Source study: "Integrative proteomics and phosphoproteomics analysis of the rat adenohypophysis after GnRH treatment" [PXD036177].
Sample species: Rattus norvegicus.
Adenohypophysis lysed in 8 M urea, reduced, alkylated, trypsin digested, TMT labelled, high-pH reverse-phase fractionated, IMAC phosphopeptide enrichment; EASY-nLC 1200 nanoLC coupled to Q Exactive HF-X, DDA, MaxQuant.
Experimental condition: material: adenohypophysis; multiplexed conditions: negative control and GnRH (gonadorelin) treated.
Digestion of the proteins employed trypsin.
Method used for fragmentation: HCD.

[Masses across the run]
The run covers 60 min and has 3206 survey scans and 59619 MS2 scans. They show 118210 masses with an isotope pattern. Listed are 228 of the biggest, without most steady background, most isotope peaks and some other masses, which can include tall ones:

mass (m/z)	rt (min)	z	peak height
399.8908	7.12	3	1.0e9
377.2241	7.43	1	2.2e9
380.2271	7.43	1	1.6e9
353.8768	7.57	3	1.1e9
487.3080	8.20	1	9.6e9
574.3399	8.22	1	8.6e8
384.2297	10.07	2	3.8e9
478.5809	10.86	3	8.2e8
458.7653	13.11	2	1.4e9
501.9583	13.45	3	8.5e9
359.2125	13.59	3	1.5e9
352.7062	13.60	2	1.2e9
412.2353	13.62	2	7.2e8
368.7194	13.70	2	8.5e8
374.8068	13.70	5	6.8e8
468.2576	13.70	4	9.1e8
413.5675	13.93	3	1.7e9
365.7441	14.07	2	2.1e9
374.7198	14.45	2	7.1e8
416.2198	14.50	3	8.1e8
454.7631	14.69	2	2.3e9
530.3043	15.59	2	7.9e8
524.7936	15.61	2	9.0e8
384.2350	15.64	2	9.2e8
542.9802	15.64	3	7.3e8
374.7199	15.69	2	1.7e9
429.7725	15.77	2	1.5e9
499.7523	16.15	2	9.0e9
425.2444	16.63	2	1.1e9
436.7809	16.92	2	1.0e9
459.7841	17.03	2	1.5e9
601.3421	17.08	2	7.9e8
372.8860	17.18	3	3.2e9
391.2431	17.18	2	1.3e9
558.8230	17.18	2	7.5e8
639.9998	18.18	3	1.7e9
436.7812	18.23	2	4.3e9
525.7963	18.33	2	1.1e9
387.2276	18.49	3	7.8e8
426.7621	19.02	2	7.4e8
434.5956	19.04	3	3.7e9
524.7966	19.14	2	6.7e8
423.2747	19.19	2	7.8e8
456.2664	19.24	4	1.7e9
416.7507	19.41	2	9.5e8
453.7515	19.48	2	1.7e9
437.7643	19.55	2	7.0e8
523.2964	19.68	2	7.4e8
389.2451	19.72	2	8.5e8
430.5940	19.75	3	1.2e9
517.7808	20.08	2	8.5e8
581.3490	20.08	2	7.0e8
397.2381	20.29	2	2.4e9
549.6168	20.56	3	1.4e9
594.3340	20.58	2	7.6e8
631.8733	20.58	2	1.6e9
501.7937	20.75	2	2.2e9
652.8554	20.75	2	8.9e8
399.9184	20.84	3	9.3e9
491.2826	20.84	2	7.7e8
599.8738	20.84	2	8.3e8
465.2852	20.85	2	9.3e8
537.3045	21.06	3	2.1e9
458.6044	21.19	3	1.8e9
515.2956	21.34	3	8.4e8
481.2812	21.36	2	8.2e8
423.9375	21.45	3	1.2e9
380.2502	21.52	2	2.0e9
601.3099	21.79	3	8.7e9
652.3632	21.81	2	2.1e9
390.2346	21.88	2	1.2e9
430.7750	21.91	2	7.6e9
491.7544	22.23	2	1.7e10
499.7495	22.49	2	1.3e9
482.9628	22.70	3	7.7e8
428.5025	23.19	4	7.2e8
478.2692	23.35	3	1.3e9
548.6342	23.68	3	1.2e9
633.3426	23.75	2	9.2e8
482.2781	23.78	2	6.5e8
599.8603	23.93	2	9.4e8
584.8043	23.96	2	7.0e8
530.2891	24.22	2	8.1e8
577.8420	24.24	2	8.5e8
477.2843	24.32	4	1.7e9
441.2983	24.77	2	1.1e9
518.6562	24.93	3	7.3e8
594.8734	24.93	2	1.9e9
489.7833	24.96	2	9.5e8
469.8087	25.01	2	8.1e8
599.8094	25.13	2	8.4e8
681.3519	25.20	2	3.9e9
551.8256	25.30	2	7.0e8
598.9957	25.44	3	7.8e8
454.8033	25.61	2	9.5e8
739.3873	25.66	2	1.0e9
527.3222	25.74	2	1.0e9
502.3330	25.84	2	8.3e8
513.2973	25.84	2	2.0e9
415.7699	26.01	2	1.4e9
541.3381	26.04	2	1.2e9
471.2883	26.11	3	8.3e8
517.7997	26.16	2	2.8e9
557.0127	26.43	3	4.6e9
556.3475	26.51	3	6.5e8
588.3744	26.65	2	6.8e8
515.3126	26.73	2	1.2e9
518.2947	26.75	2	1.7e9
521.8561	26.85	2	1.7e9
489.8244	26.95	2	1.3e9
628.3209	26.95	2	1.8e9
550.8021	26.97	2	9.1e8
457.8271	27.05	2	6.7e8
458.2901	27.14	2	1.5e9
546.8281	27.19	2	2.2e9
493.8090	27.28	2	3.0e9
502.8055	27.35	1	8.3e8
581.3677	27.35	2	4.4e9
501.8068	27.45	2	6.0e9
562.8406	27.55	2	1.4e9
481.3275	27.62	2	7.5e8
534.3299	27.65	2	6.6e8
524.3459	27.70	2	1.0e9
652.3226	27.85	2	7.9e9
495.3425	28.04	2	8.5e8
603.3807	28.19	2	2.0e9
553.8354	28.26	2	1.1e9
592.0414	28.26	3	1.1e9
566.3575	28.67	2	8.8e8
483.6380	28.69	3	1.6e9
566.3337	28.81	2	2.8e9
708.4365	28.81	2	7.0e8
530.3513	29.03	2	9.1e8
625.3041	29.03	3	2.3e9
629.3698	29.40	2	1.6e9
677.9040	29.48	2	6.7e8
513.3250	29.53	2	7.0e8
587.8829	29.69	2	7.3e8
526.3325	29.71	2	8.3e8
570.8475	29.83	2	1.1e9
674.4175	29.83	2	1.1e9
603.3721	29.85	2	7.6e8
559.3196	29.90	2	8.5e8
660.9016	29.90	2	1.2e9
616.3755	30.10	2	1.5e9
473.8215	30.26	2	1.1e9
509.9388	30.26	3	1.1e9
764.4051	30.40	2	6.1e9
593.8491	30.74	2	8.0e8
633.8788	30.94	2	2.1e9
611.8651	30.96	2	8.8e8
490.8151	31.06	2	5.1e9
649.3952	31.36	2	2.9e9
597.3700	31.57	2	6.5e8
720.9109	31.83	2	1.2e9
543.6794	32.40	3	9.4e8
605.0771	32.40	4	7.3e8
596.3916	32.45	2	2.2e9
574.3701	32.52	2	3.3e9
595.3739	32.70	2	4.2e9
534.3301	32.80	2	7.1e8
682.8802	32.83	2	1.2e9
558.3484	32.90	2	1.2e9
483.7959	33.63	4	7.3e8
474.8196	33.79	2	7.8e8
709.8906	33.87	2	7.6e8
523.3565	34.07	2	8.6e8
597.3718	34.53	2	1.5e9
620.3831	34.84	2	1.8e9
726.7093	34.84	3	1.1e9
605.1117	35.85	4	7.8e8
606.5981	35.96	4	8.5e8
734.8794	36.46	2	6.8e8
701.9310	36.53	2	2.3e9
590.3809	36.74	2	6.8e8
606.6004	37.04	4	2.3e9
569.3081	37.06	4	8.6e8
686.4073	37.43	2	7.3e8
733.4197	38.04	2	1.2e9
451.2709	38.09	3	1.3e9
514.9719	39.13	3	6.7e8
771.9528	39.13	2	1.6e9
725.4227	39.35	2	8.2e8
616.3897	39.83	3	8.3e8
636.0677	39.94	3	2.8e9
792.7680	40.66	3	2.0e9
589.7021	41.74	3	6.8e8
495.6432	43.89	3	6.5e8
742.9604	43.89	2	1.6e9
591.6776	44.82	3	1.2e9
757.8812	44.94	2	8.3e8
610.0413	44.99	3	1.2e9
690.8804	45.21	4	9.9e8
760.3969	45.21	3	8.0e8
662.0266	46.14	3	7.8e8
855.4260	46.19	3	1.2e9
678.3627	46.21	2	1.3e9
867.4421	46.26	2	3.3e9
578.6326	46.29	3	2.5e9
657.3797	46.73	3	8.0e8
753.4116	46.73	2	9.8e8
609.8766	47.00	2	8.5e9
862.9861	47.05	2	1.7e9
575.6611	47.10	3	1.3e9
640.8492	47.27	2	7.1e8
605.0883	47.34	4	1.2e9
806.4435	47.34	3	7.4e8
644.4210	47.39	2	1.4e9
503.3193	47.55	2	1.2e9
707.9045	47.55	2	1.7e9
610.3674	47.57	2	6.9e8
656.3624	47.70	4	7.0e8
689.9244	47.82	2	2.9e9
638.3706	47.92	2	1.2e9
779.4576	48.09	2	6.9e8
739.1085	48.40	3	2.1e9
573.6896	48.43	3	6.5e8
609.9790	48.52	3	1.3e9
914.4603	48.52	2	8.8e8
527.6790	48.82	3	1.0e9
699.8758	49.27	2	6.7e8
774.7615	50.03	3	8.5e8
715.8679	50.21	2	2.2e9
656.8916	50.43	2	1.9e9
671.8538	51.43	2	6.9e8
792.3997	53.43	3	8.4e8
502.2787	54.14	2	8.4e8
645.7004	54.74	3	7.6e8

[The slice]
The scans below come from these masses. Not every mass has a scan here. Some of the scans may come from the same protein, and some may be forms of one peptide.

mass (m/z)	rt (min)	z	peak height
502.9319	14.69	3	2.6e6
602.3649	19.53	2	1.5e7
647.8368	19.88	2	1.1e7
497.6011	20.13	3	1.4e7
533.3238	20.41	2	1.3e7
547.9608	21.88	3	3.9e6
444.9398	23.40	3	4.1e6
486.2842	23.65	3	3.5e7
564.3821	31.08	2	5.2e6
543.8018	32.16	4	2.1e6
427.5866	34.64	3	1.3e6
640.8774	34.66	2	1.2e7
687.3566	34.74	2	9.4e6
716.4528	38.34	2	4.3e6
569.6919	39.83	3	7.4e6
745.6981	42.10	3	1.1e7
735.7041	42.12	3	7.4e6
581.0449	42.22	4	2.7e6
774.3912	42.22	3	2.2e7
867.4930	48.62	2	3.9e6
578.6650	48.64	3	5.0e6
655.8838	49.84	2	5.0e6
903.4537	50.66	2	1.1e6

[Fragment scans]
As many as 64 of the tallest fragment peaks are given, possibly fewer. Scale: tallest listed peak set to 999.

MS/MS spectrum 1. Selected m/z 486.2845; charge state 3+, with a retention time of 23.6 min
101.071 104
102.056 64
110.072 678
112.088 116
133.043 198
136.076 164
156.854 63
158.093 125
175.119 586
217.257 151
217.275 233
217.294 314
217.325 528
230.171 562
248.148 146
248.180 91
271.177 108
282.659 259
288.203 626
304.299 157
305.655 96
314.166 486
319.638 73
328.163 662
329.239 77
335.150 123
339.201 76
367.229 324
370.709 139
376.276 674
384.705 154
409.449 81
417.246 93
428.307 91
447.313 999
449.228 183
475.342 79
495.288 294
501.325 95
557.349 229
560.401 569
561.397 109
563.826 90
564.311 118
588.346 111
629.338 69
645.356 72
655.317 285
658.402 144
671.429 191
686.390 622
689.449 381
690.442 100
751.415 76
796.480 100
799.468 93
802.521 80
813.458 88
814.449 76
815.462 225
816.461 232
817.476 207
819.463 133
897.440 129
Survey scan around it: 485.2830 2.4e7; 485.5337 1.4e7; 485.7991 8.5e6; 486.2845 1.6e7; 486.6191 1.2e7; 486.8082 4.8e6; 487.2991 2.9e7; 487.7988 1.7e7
Peptide: (+229.16)-HQC(+57.02)LELAK(+229.16) (prob. 99%)
Explained peaks:
y2: 447.31
imm(H): 110.07
y1: 376.28
b3^2: 328.16
y3: 560.40
tag ion: 230.17
y4: 689.45
b1: 367.23
b2: 495.29
b3: 655.32
imm(C(cam)): 133.04
y4-H2O: 671.43
b5^2: 449.23
b4^2: 384.71
b2^2: 248.15
b5: 897.44
imm(Q): 101.07
y5: 802.52
imm(E): 102.06

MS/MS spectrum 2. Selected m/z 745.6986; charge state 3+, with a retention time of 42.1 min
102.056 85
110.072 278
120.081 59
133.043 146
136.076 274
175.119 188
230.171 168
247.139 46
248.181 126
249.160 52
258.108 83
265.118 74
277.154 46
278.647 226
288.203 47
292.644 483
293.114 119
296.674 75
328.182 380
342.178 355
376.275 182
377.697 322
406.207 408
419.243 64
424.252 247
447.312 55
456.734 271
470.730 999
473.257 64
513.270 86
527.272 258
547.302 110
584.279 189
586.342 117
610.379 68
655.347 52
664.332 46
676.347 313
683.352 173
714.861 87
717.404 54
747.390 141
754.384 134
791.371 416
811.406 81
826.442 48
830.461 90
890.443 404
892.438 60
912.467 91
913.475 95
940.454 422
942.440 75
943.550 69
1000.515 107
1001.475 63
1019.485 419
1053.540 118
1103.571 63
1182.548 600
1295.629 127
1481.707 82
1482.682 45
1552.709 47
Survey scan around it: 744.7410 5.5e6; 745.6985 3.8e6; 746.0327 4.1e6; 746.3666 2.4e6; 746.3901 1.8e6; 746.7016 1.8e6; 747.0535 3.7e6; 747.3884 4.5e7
Peptide: (+229.16)-GHC(+57.02)VAGEIYEVDEQMLR (prob. 99%)
Explained peaks:
b7^2: 470.73
y9: 1182.55
b3^2: 292.64
b7: 940.45
y8: 1019.49
y6: 791.37
b6^2: 406.21
y7: 890.44
b4^2: 342.18
b5^2: 377.70
y5: 676.35
imm(H): 110.07
imm(Y): 136.08
b8^2: 527.27
b2: 424.25
b3: 584.28
y1: 175.12
b4: 683.35
tag ion: 230.17
imm(C(cam)): 133.04
b5: 754.38
y10: 1295.63
YE internal: 293.11
b8: 1053.54
y4: 547.30
imm(E): 102.06
EQ internal: 258.11
y12: 1481.71
b6: 811.41
YE-CO internal: 265.12
y3: 419.24
y8-H2O: 1001.48
IY-CO internal: 249.16
y2: 288.20
IY internal: 277.15

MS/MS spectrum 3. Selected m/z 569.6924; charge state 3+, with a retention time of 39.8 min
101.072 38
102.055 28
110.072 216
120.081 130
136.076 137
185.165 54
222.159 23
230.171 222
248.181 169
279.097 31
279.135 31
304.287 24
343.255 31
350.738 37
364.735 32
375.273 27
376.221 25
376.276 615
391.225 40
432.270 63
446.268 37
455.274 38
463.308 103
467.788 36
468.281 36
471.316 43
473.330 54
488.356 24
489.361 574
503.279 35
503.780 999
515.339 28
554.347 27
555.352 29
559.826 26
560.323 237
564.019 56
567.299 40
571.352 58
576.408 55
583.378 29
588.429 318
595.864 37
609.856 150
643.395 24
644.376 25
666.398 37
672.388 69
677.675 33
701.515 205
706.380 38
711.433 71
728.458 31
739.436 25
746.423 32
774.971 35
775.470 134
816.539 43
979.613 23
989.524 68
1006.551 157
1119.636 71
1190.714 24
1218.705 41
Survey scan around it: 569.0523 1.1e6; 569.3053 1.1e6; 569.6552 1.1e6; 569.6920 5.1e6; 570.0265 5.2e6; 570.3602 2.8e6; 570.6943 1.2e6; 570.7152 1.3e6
Peptide: (+229.16)-RLTQYDIVIK(+229.16) (prob. 99%)
Explained peaks:
b6^2: 503.78
y1: 376.28
y2: 489.36
y3: 588.43
b7^2: 560.32
tag ion: 230.17
y4: 701.52
b6: 1006.55
b8^2: 609.86
imm(Y): 136.08
b7: 1119.64
b4-NH3: 711.43
b6-NH3: 989.52
parent-NH3^3: 564.02
y5: 816.54
b8: 1218.71
imm(Q): 101.07
b5^2: 446.27
b9^2: 666.40
b4^2: 364.74
YD internal: 279.10
b4: 728.46
b3-NH3: 583.38
a8: 1190.71

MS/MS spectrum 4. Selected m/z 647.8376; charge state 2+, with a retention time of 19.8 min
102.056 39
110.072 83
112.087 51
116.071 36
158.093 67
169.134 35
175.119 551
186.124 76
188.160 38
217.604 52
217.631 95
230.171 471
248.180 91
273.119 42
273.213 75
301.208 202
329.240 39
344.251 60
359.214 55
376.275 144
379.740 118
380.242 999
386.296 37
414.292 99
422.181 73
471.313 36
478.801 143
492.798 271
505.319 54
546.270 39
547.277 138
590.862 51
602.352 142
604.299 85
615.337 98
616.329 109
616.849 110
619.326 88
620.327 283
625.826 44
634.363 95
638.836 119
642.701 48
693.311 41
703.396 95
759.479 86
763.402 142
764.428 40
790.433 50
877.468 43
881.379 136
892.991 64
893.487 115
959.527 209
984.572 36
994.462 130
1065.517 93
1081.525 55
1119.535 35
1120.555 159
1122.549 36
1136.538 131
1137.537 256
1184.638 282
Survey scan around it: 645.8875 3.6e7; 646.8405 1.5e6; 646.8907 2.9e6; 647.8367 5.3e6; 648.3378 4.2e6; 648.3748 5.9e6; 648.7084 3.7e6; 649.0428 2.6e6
Peptide: (+229.16)-ALGMTSSQDR (prob. 99%)
Explained peaks:
y1: 175.12
tag ion: 230.17
b1: 301.21
b9: 1120.56
b4: 602.35
y8: 881.38
y9: 994.46
parent-H2O^2: 638.84
b2: 414.29
b5: 703.40
a1: 273.21
y1-NH3: 158.09
imm(R-NH3): 112.09
b6: 790.43
b7: 877.47
y2-NH3: 273.12
y6: 693.31
a2: 386.30
b3: 471.31

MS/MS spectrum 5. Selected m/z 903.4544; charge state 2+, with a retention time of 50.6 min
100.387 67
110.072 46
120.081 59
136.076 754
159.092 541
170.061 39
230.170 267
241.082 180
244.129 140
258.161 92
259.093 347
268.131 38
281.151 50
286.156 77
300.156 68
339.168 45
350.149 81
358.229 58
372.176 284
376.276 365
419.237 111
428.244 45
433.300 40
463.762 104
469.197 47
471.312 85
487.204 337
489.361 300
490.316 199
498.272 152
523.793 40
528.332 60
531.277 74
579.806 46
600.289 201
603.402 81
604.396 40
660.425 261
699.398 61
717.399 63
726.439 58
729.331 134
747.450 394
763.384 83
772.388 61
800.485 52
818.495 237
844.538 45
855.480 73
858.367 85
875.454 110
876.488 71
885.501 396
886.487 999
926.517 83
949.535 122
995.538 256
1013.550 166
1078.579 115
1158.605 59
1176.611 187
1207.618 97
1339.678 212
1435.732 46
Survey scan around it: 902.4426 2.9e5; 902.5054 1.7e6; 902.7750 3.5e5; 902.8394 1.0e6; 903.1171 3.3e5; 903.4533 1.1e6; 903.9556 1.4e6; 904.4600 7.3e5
Peptide: none found

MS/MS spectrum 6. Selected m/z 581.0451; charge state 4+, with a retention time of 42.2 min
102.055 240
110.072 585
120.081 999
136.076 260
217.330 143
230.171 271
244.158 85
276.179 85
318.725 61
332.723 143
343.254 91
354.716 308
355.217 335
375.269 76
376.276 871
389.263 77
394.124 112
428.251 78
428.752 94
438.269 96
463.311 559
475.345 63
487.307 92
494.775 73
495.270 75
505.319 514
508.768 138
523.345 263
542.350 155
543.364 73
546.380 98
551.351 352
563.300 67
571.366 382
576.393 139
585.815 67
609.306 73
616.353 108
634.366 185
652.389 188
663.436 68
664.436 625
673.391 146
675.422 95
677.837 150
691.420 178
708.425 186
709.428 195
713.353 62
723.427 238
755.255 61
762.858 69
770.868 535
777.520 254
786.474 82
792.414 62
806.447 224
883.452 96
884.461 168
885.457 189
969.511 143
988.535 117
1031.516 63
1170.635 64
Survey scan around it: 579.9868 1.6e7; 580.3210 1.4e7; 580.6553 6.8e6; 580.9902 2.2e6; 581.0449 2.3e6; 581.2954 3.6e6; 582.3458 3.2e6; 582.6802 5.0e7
Peptide: (+229.16)-LAQMISDHNDADFEEK(+229.16) (prob. 99%)
Explained peaks:
imm(F): 120.08
y1: 376.28
imm(H): 110.07
b12^2: 770.87
y2: 505.32
tag ion: 230.17
imm(E): 102.06
y3: 634.37
b3: 542.35
b10^2: 677.84
b4: 673.39
b7: 988.54
y3-H2O: 616.35
y2-H2O: 487.31
b1: 343.25
y2-H2O^2: 244.16
b5: 786.47
b8^2: 563.30
b11^2: 713.35

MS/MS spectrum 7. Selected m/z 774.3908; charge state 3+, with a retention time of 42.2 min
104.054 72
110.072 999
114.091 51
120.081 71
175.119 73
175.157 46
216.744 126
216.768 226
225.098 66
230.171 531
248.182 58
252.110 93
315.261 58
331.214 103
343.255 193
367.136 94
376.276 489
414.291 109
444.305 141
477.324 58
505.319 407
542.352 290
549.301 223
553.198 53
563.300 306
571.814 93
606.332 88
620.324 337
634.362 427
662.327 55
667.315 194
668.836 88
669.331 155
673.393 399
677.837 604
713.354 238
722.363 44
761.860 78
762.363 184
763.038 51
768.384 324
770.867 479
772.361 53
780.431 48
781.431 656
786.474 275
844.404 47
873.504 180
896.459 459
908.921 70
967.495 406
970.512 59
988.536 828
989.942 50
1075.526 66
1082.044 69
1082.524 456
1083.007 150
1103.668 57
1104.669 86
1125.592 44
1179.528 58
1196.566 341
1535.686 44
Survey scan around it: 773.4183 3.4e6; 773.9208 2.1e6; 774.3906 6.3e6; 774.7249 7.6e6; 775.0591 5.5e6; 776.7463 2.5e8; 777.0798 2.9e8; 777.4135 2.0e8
Same neutral mass as scan 6, in a different charge state and at about the same time. Recurring here: scan 6's b7, b8^2, b10^2, b11^2, b12^2, y1, y2 and y3.
Peptide: (+229.16)-LAQMISDHNDADFEEK(+229.16) (prob. 99%)
Explained peaks:
imm(H): 110.07
b7: 988.54
y4: 781.43
b10^2: 677.84
tag ion: 230.17
y1: 376.28
b12^2: 770.87
y5: 896.46
y7: 1082.52
y3: 634.36
y2: 505.32
y6: 967.50
b4: 673.39
y8: 1196.57
b9^2: 620.32
parent-H2O^3: 768.38
b8^2: 563.30
b3: 542.35
b5: 786.47
b11^2: 713.35
y9^2: 667.32
b1: 343.26
b6: 873.50
b2: 414.29
DHN internal: 367.14
HN internal: 252.11
b10-H2O^2: 668.84
b12-H2O^2: 761.86
imm(M): 104.05
imm(F): 120.08
b14^2: 908.92
a1: 315.26
y8-NH3: 1179.53
b13^2: 844.40
y11: 1535.69
b8: 1125.59

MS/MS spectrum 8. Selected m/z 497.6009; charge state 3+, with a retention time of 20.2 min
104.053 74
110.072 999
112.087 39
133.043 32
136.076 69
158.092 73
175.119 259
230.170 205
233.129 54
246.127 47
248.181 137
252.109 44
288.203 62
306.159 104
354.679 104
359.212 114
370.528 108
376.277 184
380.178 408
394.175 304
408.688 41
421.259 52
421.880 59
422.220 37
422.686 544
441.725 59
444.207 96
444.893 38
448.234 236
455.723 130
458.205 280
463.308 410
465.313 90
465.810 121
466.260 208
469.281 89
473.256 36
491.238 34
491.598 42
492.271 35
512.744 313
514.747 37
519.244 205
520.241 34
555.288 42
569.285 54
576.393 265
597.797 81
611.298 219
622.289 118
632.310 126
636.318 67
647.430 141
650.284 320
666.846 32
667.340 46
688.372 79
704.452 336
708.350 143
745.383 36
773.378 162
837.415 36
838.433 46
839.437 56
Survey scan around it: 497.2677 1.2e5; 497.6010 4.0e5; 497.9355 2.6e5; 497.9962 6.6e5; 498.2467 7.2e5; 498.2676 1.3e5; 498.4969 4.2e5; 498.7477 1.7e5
Peptide: (+229.16)-EC(+57.02)MHGALSK(+229.16) (prob. 99%)
Explained peaks:
imm(H): 110.07
b5^2: 422.69
y2: 463.31
y5: 704.45
b3: 650.28
b4^2: 394.18
b6^2: 458.21
y3: 576.39
tag ion: 230.17
b2: 519.24
y1: 376.28
y4: 647.43
a3: 622.29
b1: 359.21
imm(M): 104.05
y6^2: 421.26
parent-H2O^3: 491.60
b7^2: 514.75
imm(C(cam)): 133.04

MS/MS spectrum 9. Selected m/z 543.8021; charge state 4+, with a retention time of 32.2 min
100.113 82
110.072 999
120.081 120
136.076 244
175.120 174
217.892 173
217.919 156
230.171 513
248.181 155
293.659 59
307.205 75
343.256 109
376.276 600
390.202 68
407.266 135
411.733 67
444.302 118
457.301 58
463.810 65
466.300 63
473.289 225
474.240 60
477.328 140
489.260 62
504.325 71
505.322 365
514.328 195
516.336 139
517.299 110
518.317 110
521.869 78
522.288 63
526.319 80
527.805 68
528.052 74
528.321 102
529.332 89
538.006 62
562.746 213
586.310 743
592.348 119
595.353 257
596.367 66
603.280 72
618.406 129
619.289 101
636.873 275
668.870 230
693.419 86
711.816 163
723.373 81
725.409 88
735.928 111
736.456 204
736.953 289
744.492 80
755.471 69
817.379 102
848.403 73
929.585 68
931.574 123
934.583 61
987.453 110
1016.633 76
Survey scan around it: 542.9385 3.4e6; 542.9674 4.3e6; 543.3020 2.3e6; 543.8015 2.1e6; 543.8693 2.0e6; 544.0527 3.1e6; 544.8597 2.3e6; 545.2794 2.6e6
Peptide: (+229.16)-K(+229.16)FETAPGM(+15.99)IHPGAWR (prob. 99%)
Explained peaks:
imm(H): 110.07
y5: 586.31
tag ion: 230.17
b7^2: 595.35
b8^2: 668.87
y1: 175.12
imm(F): 120.08
b5^2: 518.32
b9^2: 725.41
y6: 723.37
parent-CH4SO^4+i: 528.05
parent-CH4SO^4: 527.81
y4: 489.26
y5^2: 293.66

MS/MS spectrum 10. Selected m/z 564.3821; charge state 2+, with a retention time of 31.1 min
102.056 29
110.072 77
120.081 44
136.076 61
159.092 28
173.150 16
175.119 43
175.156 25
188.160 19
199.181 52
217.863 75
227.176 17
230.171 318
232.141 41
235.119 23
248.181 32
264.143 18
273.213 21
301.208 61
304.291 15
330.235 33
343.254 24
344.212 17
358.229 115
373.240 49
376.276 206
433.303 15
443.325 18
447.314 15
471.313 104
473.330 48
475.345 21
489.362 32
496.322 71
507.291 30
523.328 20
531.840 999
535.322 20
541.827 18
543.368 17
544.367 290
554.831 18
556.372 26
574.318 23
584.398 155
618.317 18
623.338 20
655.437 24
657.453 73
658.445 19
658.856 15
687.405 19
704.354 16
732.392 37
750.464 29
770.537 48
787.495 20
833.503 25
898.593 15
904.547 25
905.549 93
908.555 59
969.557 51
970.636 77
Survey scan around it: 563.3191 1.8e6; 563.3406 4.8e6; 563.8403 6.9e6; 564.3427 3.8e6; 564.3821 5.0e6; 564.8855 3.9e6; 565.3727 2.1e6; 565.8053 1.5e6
Peptide: (+229.16)-AALVAPK(+229.16) (prob. 25%); or (+229.16)-AAVLAPK(+229.16) (prob. 10%)
These differ by one swap of neighbours.
Explained peaks under the best match:
tag ion: 230.17
y3: 544.37
y1: 376.28
b4: 584.40
b1: 301.21
y2: 473.33
b5: 655.44
a1: 273.21

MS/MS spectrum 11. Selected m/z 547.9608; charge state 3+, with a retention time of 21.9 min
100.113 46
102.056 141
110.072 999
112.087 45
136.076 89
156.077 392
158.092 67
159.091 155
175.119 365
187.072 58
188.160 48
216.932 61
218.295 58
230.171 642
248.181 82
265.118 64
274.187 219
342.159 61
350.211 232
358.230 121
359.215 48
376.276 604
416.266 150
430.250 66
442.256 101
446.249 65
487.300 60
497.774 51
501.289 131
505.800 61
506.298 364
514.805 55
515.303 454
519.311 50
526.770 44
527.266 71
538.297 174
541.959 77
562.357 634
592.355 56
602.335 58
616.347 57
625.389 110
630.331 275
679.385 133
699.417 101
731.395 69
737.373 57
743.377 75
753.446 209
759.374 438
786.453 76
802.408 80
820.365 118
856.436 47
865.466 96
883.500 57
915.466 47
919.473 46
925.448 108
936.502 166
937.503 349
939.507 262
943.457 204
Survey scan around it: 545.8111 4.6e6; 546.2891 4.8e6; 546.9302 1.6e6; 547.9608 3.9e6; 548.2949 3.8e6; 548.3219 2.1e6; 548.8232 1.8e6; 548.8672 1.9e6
Peptide: (+229.16)-EAAEEPSHWK(+229.16) (prob. 99%)
Explained peaks:
imm(H): 110.07
tag ion: 230.17
y2: 562.36
y1: 376.28
b5: 759.37
b4: 630.33
y3^2: 350.21
b7: 943.46
imm(W): 159.09
imm(E): 102.06
b3: 501.29
b7-H2O: 925.45
y3: 699.42
y5^2: 442.26
parent-H2O^3: 541.96
y4: 786.45
b2: 430.25
a4: 602.34
y5: 883.50
y6-H2O^2: 497.77
b1: 359.22
a7: 915.47
b6: 856.44

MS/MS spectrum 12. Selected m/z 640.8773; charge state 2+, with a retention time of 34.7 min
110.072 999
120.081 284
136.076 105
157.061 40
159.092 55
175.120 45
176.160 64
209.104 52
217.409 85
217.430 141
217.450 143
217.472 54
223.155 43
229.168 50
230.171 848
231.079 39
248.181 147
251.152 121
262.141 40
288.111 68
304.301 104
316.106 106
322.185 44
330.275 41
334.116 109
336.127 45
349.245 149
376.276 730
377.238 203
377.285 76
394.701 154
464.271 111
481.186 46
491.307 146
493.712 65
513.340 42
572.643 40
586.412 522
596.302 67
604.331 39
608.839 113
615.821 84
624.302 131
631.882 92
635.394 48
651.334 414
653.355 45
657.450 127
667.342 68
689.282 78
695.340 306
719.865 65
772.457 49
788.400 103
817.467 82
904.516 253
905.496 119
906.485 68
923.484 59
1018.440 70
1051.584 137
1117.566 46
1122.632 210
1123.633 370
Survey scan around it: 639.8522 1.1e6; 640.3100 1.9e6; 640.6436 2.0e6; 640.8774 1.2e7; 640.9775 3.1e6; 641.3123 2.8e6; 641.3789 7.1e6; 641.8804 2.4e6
Peptide: (+229.16)-FSC(+57.02)APIK(+229.16) (prob. 90%); or (+229.16)-FSC(+57.02)APLK(+229.16) (prob. 5%)
Mass alone cannot separate the I and L versions.
Explained peaks under the best match:
tag ion: 230.17
y1: 376.28
y3: 586.41
b4: 695.34
imm(F): 120.08
y6: 904.52
b1: 377.24
a1: 349.25
b3: 624.30
y4: 657.45
b2: 464.27
a4: 667.34
a3: 596.30

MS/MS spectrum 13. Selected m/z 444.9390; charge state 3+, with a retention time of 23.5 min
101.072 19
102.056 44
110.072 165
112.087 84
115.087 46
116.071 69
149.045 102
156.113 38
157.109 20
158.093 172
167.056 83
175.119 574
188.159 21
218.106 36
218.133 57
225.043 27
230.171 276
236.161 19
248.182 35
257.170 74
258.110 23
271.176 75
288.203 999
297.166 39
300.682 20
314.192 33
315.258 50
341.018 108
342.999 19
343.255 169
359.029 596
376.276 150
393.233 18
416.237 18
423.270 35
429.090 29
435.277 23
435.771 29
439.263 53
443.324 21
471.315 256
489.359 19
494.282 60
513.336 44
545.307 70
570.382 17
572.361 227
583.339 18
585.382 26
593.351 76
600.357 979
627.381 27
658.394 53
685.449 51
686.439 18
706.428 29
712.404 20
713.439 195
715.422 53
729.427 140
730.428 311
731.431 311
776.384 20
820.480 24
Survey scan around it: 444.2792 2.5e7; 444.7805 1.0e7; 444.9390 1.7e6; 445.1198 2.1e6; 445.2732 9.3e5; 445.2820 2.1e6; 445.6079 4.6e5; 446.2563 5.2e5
Peptide: (+229.16)-YTVLNHK(+229.16) (prob. 90%)
Explained peaks:
tag ion: 230.17
imm(H): 110.07
y1: 376.28
b3: 593.35
y2^2: 257.17
b2: 494.28
parent-NH3^3: 439.26
y2: 513.34
y3^2: 314.19
b4: 706.43
y3: 627.38
b5: 820.48
b1: 393.23

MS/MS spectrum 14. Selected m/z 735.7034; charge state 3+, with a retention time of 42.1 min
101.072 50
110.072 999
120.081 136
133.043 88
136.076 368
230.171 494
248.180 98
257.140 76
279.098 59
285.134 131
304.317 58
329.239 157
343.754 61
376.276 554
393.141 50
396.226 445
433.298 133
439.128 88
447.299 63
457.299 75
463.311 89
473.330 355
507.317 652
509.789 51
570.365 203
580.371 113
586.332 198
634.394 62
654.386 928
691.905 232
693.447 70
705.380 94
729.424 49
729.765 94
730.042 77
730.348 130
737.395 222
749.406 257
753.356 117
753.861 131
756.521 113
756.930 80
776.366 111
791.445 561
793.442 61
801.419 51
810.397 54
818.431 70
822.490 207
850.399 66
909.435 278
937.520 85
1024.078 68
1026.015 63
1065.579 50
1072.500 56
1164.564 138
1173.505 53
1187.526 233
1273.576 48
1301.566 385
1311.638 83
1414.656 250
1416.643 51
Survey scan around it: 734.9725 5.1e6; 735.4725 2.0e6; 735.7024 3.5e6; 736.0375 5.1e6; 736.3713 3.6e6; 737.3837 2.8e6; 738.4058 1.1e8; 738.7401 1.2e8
Peptide: (+229.16)-VQEYC(+57.02)YDNIHFMK(+229.16) (prob. 99%)
Explained peaks:
imm(H): 110.07
y3: 654.39
y2: 507.32
y4: 791.45
y1: 376.28
tag ion: 230.17
y4^2: 396.23
b8: 1301.57
imm(Y): 136.08
b5: 909.44
b4: 749.41
b9: 1414.66
b7: 1187.53
b1: 329.24
imm(F): 120.08
HF internal: 285.13
b10^2: 776.37
imm(C(cam)): 133.04
C(+57.02)YD internal: 439.13
HF-CO internal: 257.14
b2: 457.30
YD internal: 279.10
b6: 1072.50
y6^2: 509.79
imm(Q): 101.07
YDN internal: 393.14
a8: 1273.58

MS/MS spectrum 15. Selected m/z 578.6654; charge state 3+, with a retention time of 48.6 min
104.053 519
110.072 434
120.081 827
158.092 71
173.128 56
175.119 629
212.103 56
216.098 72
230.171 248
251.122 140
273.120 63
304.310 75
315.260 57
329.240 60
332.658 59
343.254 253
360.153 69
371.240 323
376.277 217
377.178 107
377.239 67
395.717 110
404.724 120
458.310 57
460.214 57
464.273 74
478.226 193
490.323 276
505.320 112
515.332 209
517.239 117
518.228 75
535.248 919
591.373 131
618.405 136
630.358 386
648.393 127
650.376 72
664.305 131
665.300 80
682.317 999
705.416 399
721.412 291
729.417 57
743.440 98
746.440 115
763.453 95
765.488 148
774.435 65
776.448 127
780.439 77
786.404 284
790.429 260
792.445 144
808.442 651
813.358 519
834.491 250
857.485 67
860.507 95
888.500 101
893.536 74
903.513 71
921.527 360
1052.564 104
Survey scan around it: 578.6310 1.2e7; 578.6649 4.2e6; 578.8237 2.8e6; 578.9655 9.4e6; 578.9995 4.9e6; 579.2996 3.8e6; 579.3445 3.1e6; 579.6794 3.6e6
Peptide: (+229.16)-FSLAGATNLN(+0.98)GGLLR (prob. 99%)
Explained peaks:
imm(F): 120.08
y1: 175.12
b5: 705.42
y6: 630.36
tag ion: 230.17
y5: 515.33
b4: 648.39
b6: 776.45
y7: 743.44
b2: 464.27
y1-NH3: 158.09
b1: 377.24
y8: 857.49
y4: 458.31

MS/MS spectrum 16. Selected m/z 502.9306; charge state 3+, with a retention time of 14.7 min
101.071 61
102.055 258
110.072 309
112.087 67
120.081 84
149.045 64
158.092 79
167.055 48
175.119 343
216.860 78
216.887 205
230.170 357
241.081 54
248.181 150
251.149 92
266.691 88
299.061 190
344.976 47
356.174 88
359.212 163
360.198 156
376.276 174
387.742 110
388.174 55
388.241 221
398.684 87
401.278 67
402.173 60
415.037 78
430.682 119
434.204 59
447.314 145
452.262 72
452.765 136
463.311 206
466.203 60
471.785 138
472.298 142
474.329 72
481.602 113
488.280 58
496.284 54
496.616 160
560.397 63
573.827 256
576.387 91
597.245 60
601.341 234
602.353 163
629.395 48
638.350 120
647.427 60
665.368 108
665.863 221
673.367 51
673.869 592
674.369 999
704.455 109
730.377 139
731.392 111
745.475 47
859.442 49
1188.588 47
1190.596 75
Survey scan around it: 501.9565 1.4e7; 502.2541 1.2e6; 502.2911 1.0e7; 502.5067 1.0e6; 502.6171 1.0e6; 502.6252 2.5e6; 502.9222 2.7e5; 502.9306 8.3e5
Compared with scan 8, the neutral mass is about 15.99 Da heavier. Recurring here: scan 8's b1, y1, y2, y3, y4 and y5. Moved by the same mass, divided by the ion's charge: that scan's b4^2 to 402.17, b5^2 to 430.68, b6^2 to 466.20.
Peptide: (+229.16)-EC(+57.02)M(+15.99)HGALSK(+229.16) (prob. 65%)
Explained peaks:
tag ion: 230.17
imm(H): 110.07
imm(E): 102.06
y2: 463.31
y1: 376.28
b1: 359.21
b5^2: 430.68
parent-CH4SO^3: 481.60
y5: 704.46
y3: 576.39
b4^2: 402.17
b6^2: 466.20
y4: 647.43

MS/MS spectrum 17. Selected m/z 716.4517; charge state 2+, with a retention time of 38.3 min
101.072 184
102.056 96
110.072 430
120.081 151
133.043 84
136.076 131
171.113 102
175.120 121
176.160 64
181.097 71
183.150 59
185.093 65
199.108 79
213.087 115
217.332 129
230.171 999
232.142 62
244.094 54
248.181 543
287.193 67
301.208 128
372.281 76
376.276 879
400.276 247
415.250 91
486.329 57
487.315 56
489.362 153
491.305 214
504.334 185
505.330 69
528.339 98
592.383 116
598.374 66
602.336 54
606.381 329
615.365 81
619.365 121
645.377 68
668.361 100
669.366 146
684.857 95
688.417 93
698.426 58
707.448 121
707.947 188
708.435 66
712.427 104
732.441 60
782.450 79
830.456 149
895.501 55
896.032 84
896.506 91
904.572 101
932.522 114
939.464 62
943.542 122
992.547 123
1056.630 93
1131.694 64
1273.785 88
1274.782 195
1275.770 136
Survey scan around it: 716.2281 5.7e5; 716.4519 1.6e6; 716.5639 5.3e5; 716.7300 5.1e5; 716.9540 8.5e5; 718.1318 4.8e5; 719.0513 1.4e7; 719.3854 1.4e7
Peptide: (+229.16)-ANLSSQILK(+229.16) (prob. 99%)
Explained peaks:
tag ion: 230.17
y1: 376.28
parent-NH3^2: 707.95
imm(Q): 101.07
y2: 489.36
b6: 830.46
b1: 301.21
b7: 943.54
parent-H2O^2: 707.45
y6: 904.57
b3: 528.34
b8: 1056.63
b2: 415.25
b4: 615.37
y8: 1131.69

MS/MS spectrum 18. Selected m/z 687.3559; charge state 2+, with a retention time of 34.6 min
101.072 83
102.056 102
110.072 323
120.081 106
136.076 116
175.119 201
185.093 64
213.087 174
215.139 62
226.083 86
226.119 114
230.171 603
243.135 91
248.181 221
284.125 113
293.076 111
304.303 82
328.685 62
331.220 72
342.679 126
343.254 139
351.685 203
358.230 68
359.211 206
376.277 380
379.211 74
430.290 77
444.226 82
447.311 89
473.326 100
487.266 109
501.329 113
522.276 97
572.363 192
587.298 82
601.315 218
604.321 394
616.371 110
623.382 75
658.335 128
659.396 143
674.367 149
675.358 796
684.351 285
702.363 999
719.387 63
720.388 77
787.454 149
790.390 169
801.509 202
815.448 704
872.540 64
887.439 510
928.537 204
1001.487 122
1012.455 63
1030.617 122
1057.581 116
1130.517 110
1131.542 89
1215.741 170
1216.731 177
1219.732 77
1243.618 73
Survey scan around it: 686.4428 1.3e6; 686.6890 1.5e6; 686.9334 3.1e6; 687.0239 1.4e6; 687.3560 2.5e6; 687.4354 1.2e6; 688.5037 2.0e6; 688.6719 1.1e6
Peptide: unassigned
Part of the spectrum fits: (+229.16)-QENTIIENPDAPQGFR [z=3] - y1 175.12, y3 379.21, b3 601.32, y5 604.32, y6 675.36, b4 702.36, y7 790.39, b5 815.45, y8 887.44, y10 1130.52

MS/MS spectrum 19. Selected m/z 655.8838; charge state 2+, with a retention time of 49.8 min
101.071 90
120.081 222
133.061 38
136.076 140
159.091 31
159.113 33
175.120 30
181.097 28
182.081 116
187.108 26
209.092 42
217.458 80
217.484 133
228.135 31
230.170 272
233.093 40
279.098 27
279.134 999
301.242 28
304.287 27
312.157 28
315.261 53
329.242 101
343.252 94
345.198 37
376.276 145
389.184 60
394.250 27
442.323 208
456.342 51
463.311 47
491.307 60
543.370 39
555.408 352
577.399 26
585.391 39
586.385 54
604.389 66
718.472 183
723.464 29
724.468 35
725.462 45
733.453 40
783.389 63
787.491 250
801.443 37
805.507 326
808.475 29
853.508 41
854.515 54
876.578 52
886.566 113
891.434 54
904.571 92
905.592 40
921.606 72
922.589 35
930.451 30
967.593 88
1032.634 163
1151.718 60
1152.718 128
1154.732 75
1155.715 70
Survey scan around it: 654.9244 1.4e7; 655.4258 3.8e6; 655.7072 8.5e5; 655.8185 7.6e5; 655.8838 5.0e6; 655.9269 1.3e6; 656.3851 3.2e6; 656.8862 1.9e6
Peptide: (+229.16)-VLIYSVQPY (prob. 99%)
Explained peaks:
y2: 279.13
b3: 555.41
b5: 805.51
tag ion: 230.17
b5-H2O: 787.49
b2: 442.32
b4: 718.47
b7: 1032.63
imm(Y): 136.08
y1: 182.08
b6-H2O: 886.57
b1: 329.24
b6: 904.57
imm(Q): 101.07
y3-H2O: 389.18
a6: 876.58
SV-CO internal: 159.11
VQ internal: 228.14
a1: 301.24
SV internal: 187.11

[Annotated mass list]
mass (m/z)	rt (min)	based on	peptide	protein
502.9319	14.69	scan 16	(+229.16)-EC(+57.02)M(+15.99)HGALSK(+229.16) (uncertain)	Ubap2l, if the peptide is right
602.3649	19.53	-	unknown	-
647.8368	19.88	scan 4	(+229.16)-ALGMTSSQDR	Ppp1r9a
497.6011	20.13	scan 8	(+229.16)-EC(+57.02)MHGALSK(+229.16)	Ubap2l
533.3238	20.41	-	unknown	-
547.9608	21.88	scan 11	(+229.16)-EAAEEPSHWK(+229.16)	Ces1d
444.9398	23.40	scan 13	(+229.16)-YTVLNHK(+229.16)	Stat2
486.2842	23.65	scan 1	(+229.16)-HQC(+57.02)LELAK(+229.16)	Nup107
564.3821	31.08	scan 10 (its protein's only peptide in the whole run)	(+229.16)-AALVAPK(+229.16) (only a guess)	Uncharacterized protein (A0A8I6GEF2), if the peptide is right (rests on one peptide)
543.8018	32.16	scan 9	(+229.16)-K(+229.16)FETAPGM(+15.99)IHPGAWR	Ubap2l
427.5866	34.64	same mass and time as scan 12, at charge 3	(+229.16)-FSC(+57.02)APIK(+229.16)	Ppp1r9a
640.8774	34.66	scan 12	(+229.16)-FSC(+57.02)APIK(+229.16)	Ppp1r9a
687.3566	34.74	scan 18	unknown	-
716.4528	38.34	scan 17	(+229.16)-ANLSSQILK(+229.16)	Itih1
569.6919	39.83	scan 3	(+229.16)-RLTQYDIVIK(+229.16)	Itih1
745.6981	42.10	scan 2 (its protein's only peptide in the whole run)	(+229.16)-GHC(+57.02)VAGEIYEVDEQMLR	Ggact (rests on one peptide)
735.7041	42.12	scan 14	(+229.16)-VQEYC(+57.02)YDNIHFMK(+229.16)	Bzw2
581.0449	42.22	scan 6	(+229.16)-LAQMISDHNDADFEEK(+229.16)	Ubap2l
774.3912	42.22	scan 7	(+229.16)-LAQMISDHNDADFEEK(+229.16)	Ubap2l
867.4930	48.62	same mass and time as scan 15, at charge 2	(+229.16)-FSLAGATNLN(+0.98)GGLLR	Itih1
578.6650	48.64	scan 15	(+229.16)-FSLAGATNLN(+0.98)GGLLR	Itih1
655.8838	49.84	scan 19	(+229.16)-VLIYSVQPY	Stat2
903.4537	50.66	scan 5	unknown	-

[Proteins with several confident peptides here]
- Scans 3, 15 and 17: 3 peptides of Inter-alpha-trypsin inhibitor heavy chain H1 (Itih1, B2RYM3). These scans cover residues 165-174, 356-370 and 581-589 of its 904 residues.
- Scans 4 and 12: 2 peptides of Neurabin-1 (Ppp1r9a, O35867). These scans cover residues 460-466 and 1030-1039 of its 1095 residues.
- Scans 6, 7, 8 and 9: 3 peptides of Ubiquitin associated protein 2-like (Ubap2l, A0A8I5ZUK2). These scans cover residues 38-53, 149-157 and 260-274 of its 1123 residues. Scan 16 may belong here too.
- Scans 13 and 19: 2 peptides of Signal transducer and activator of transcription (Stat2, Q5XI26). These scans cover residues 177-183 and 623-631 of its 842 residues.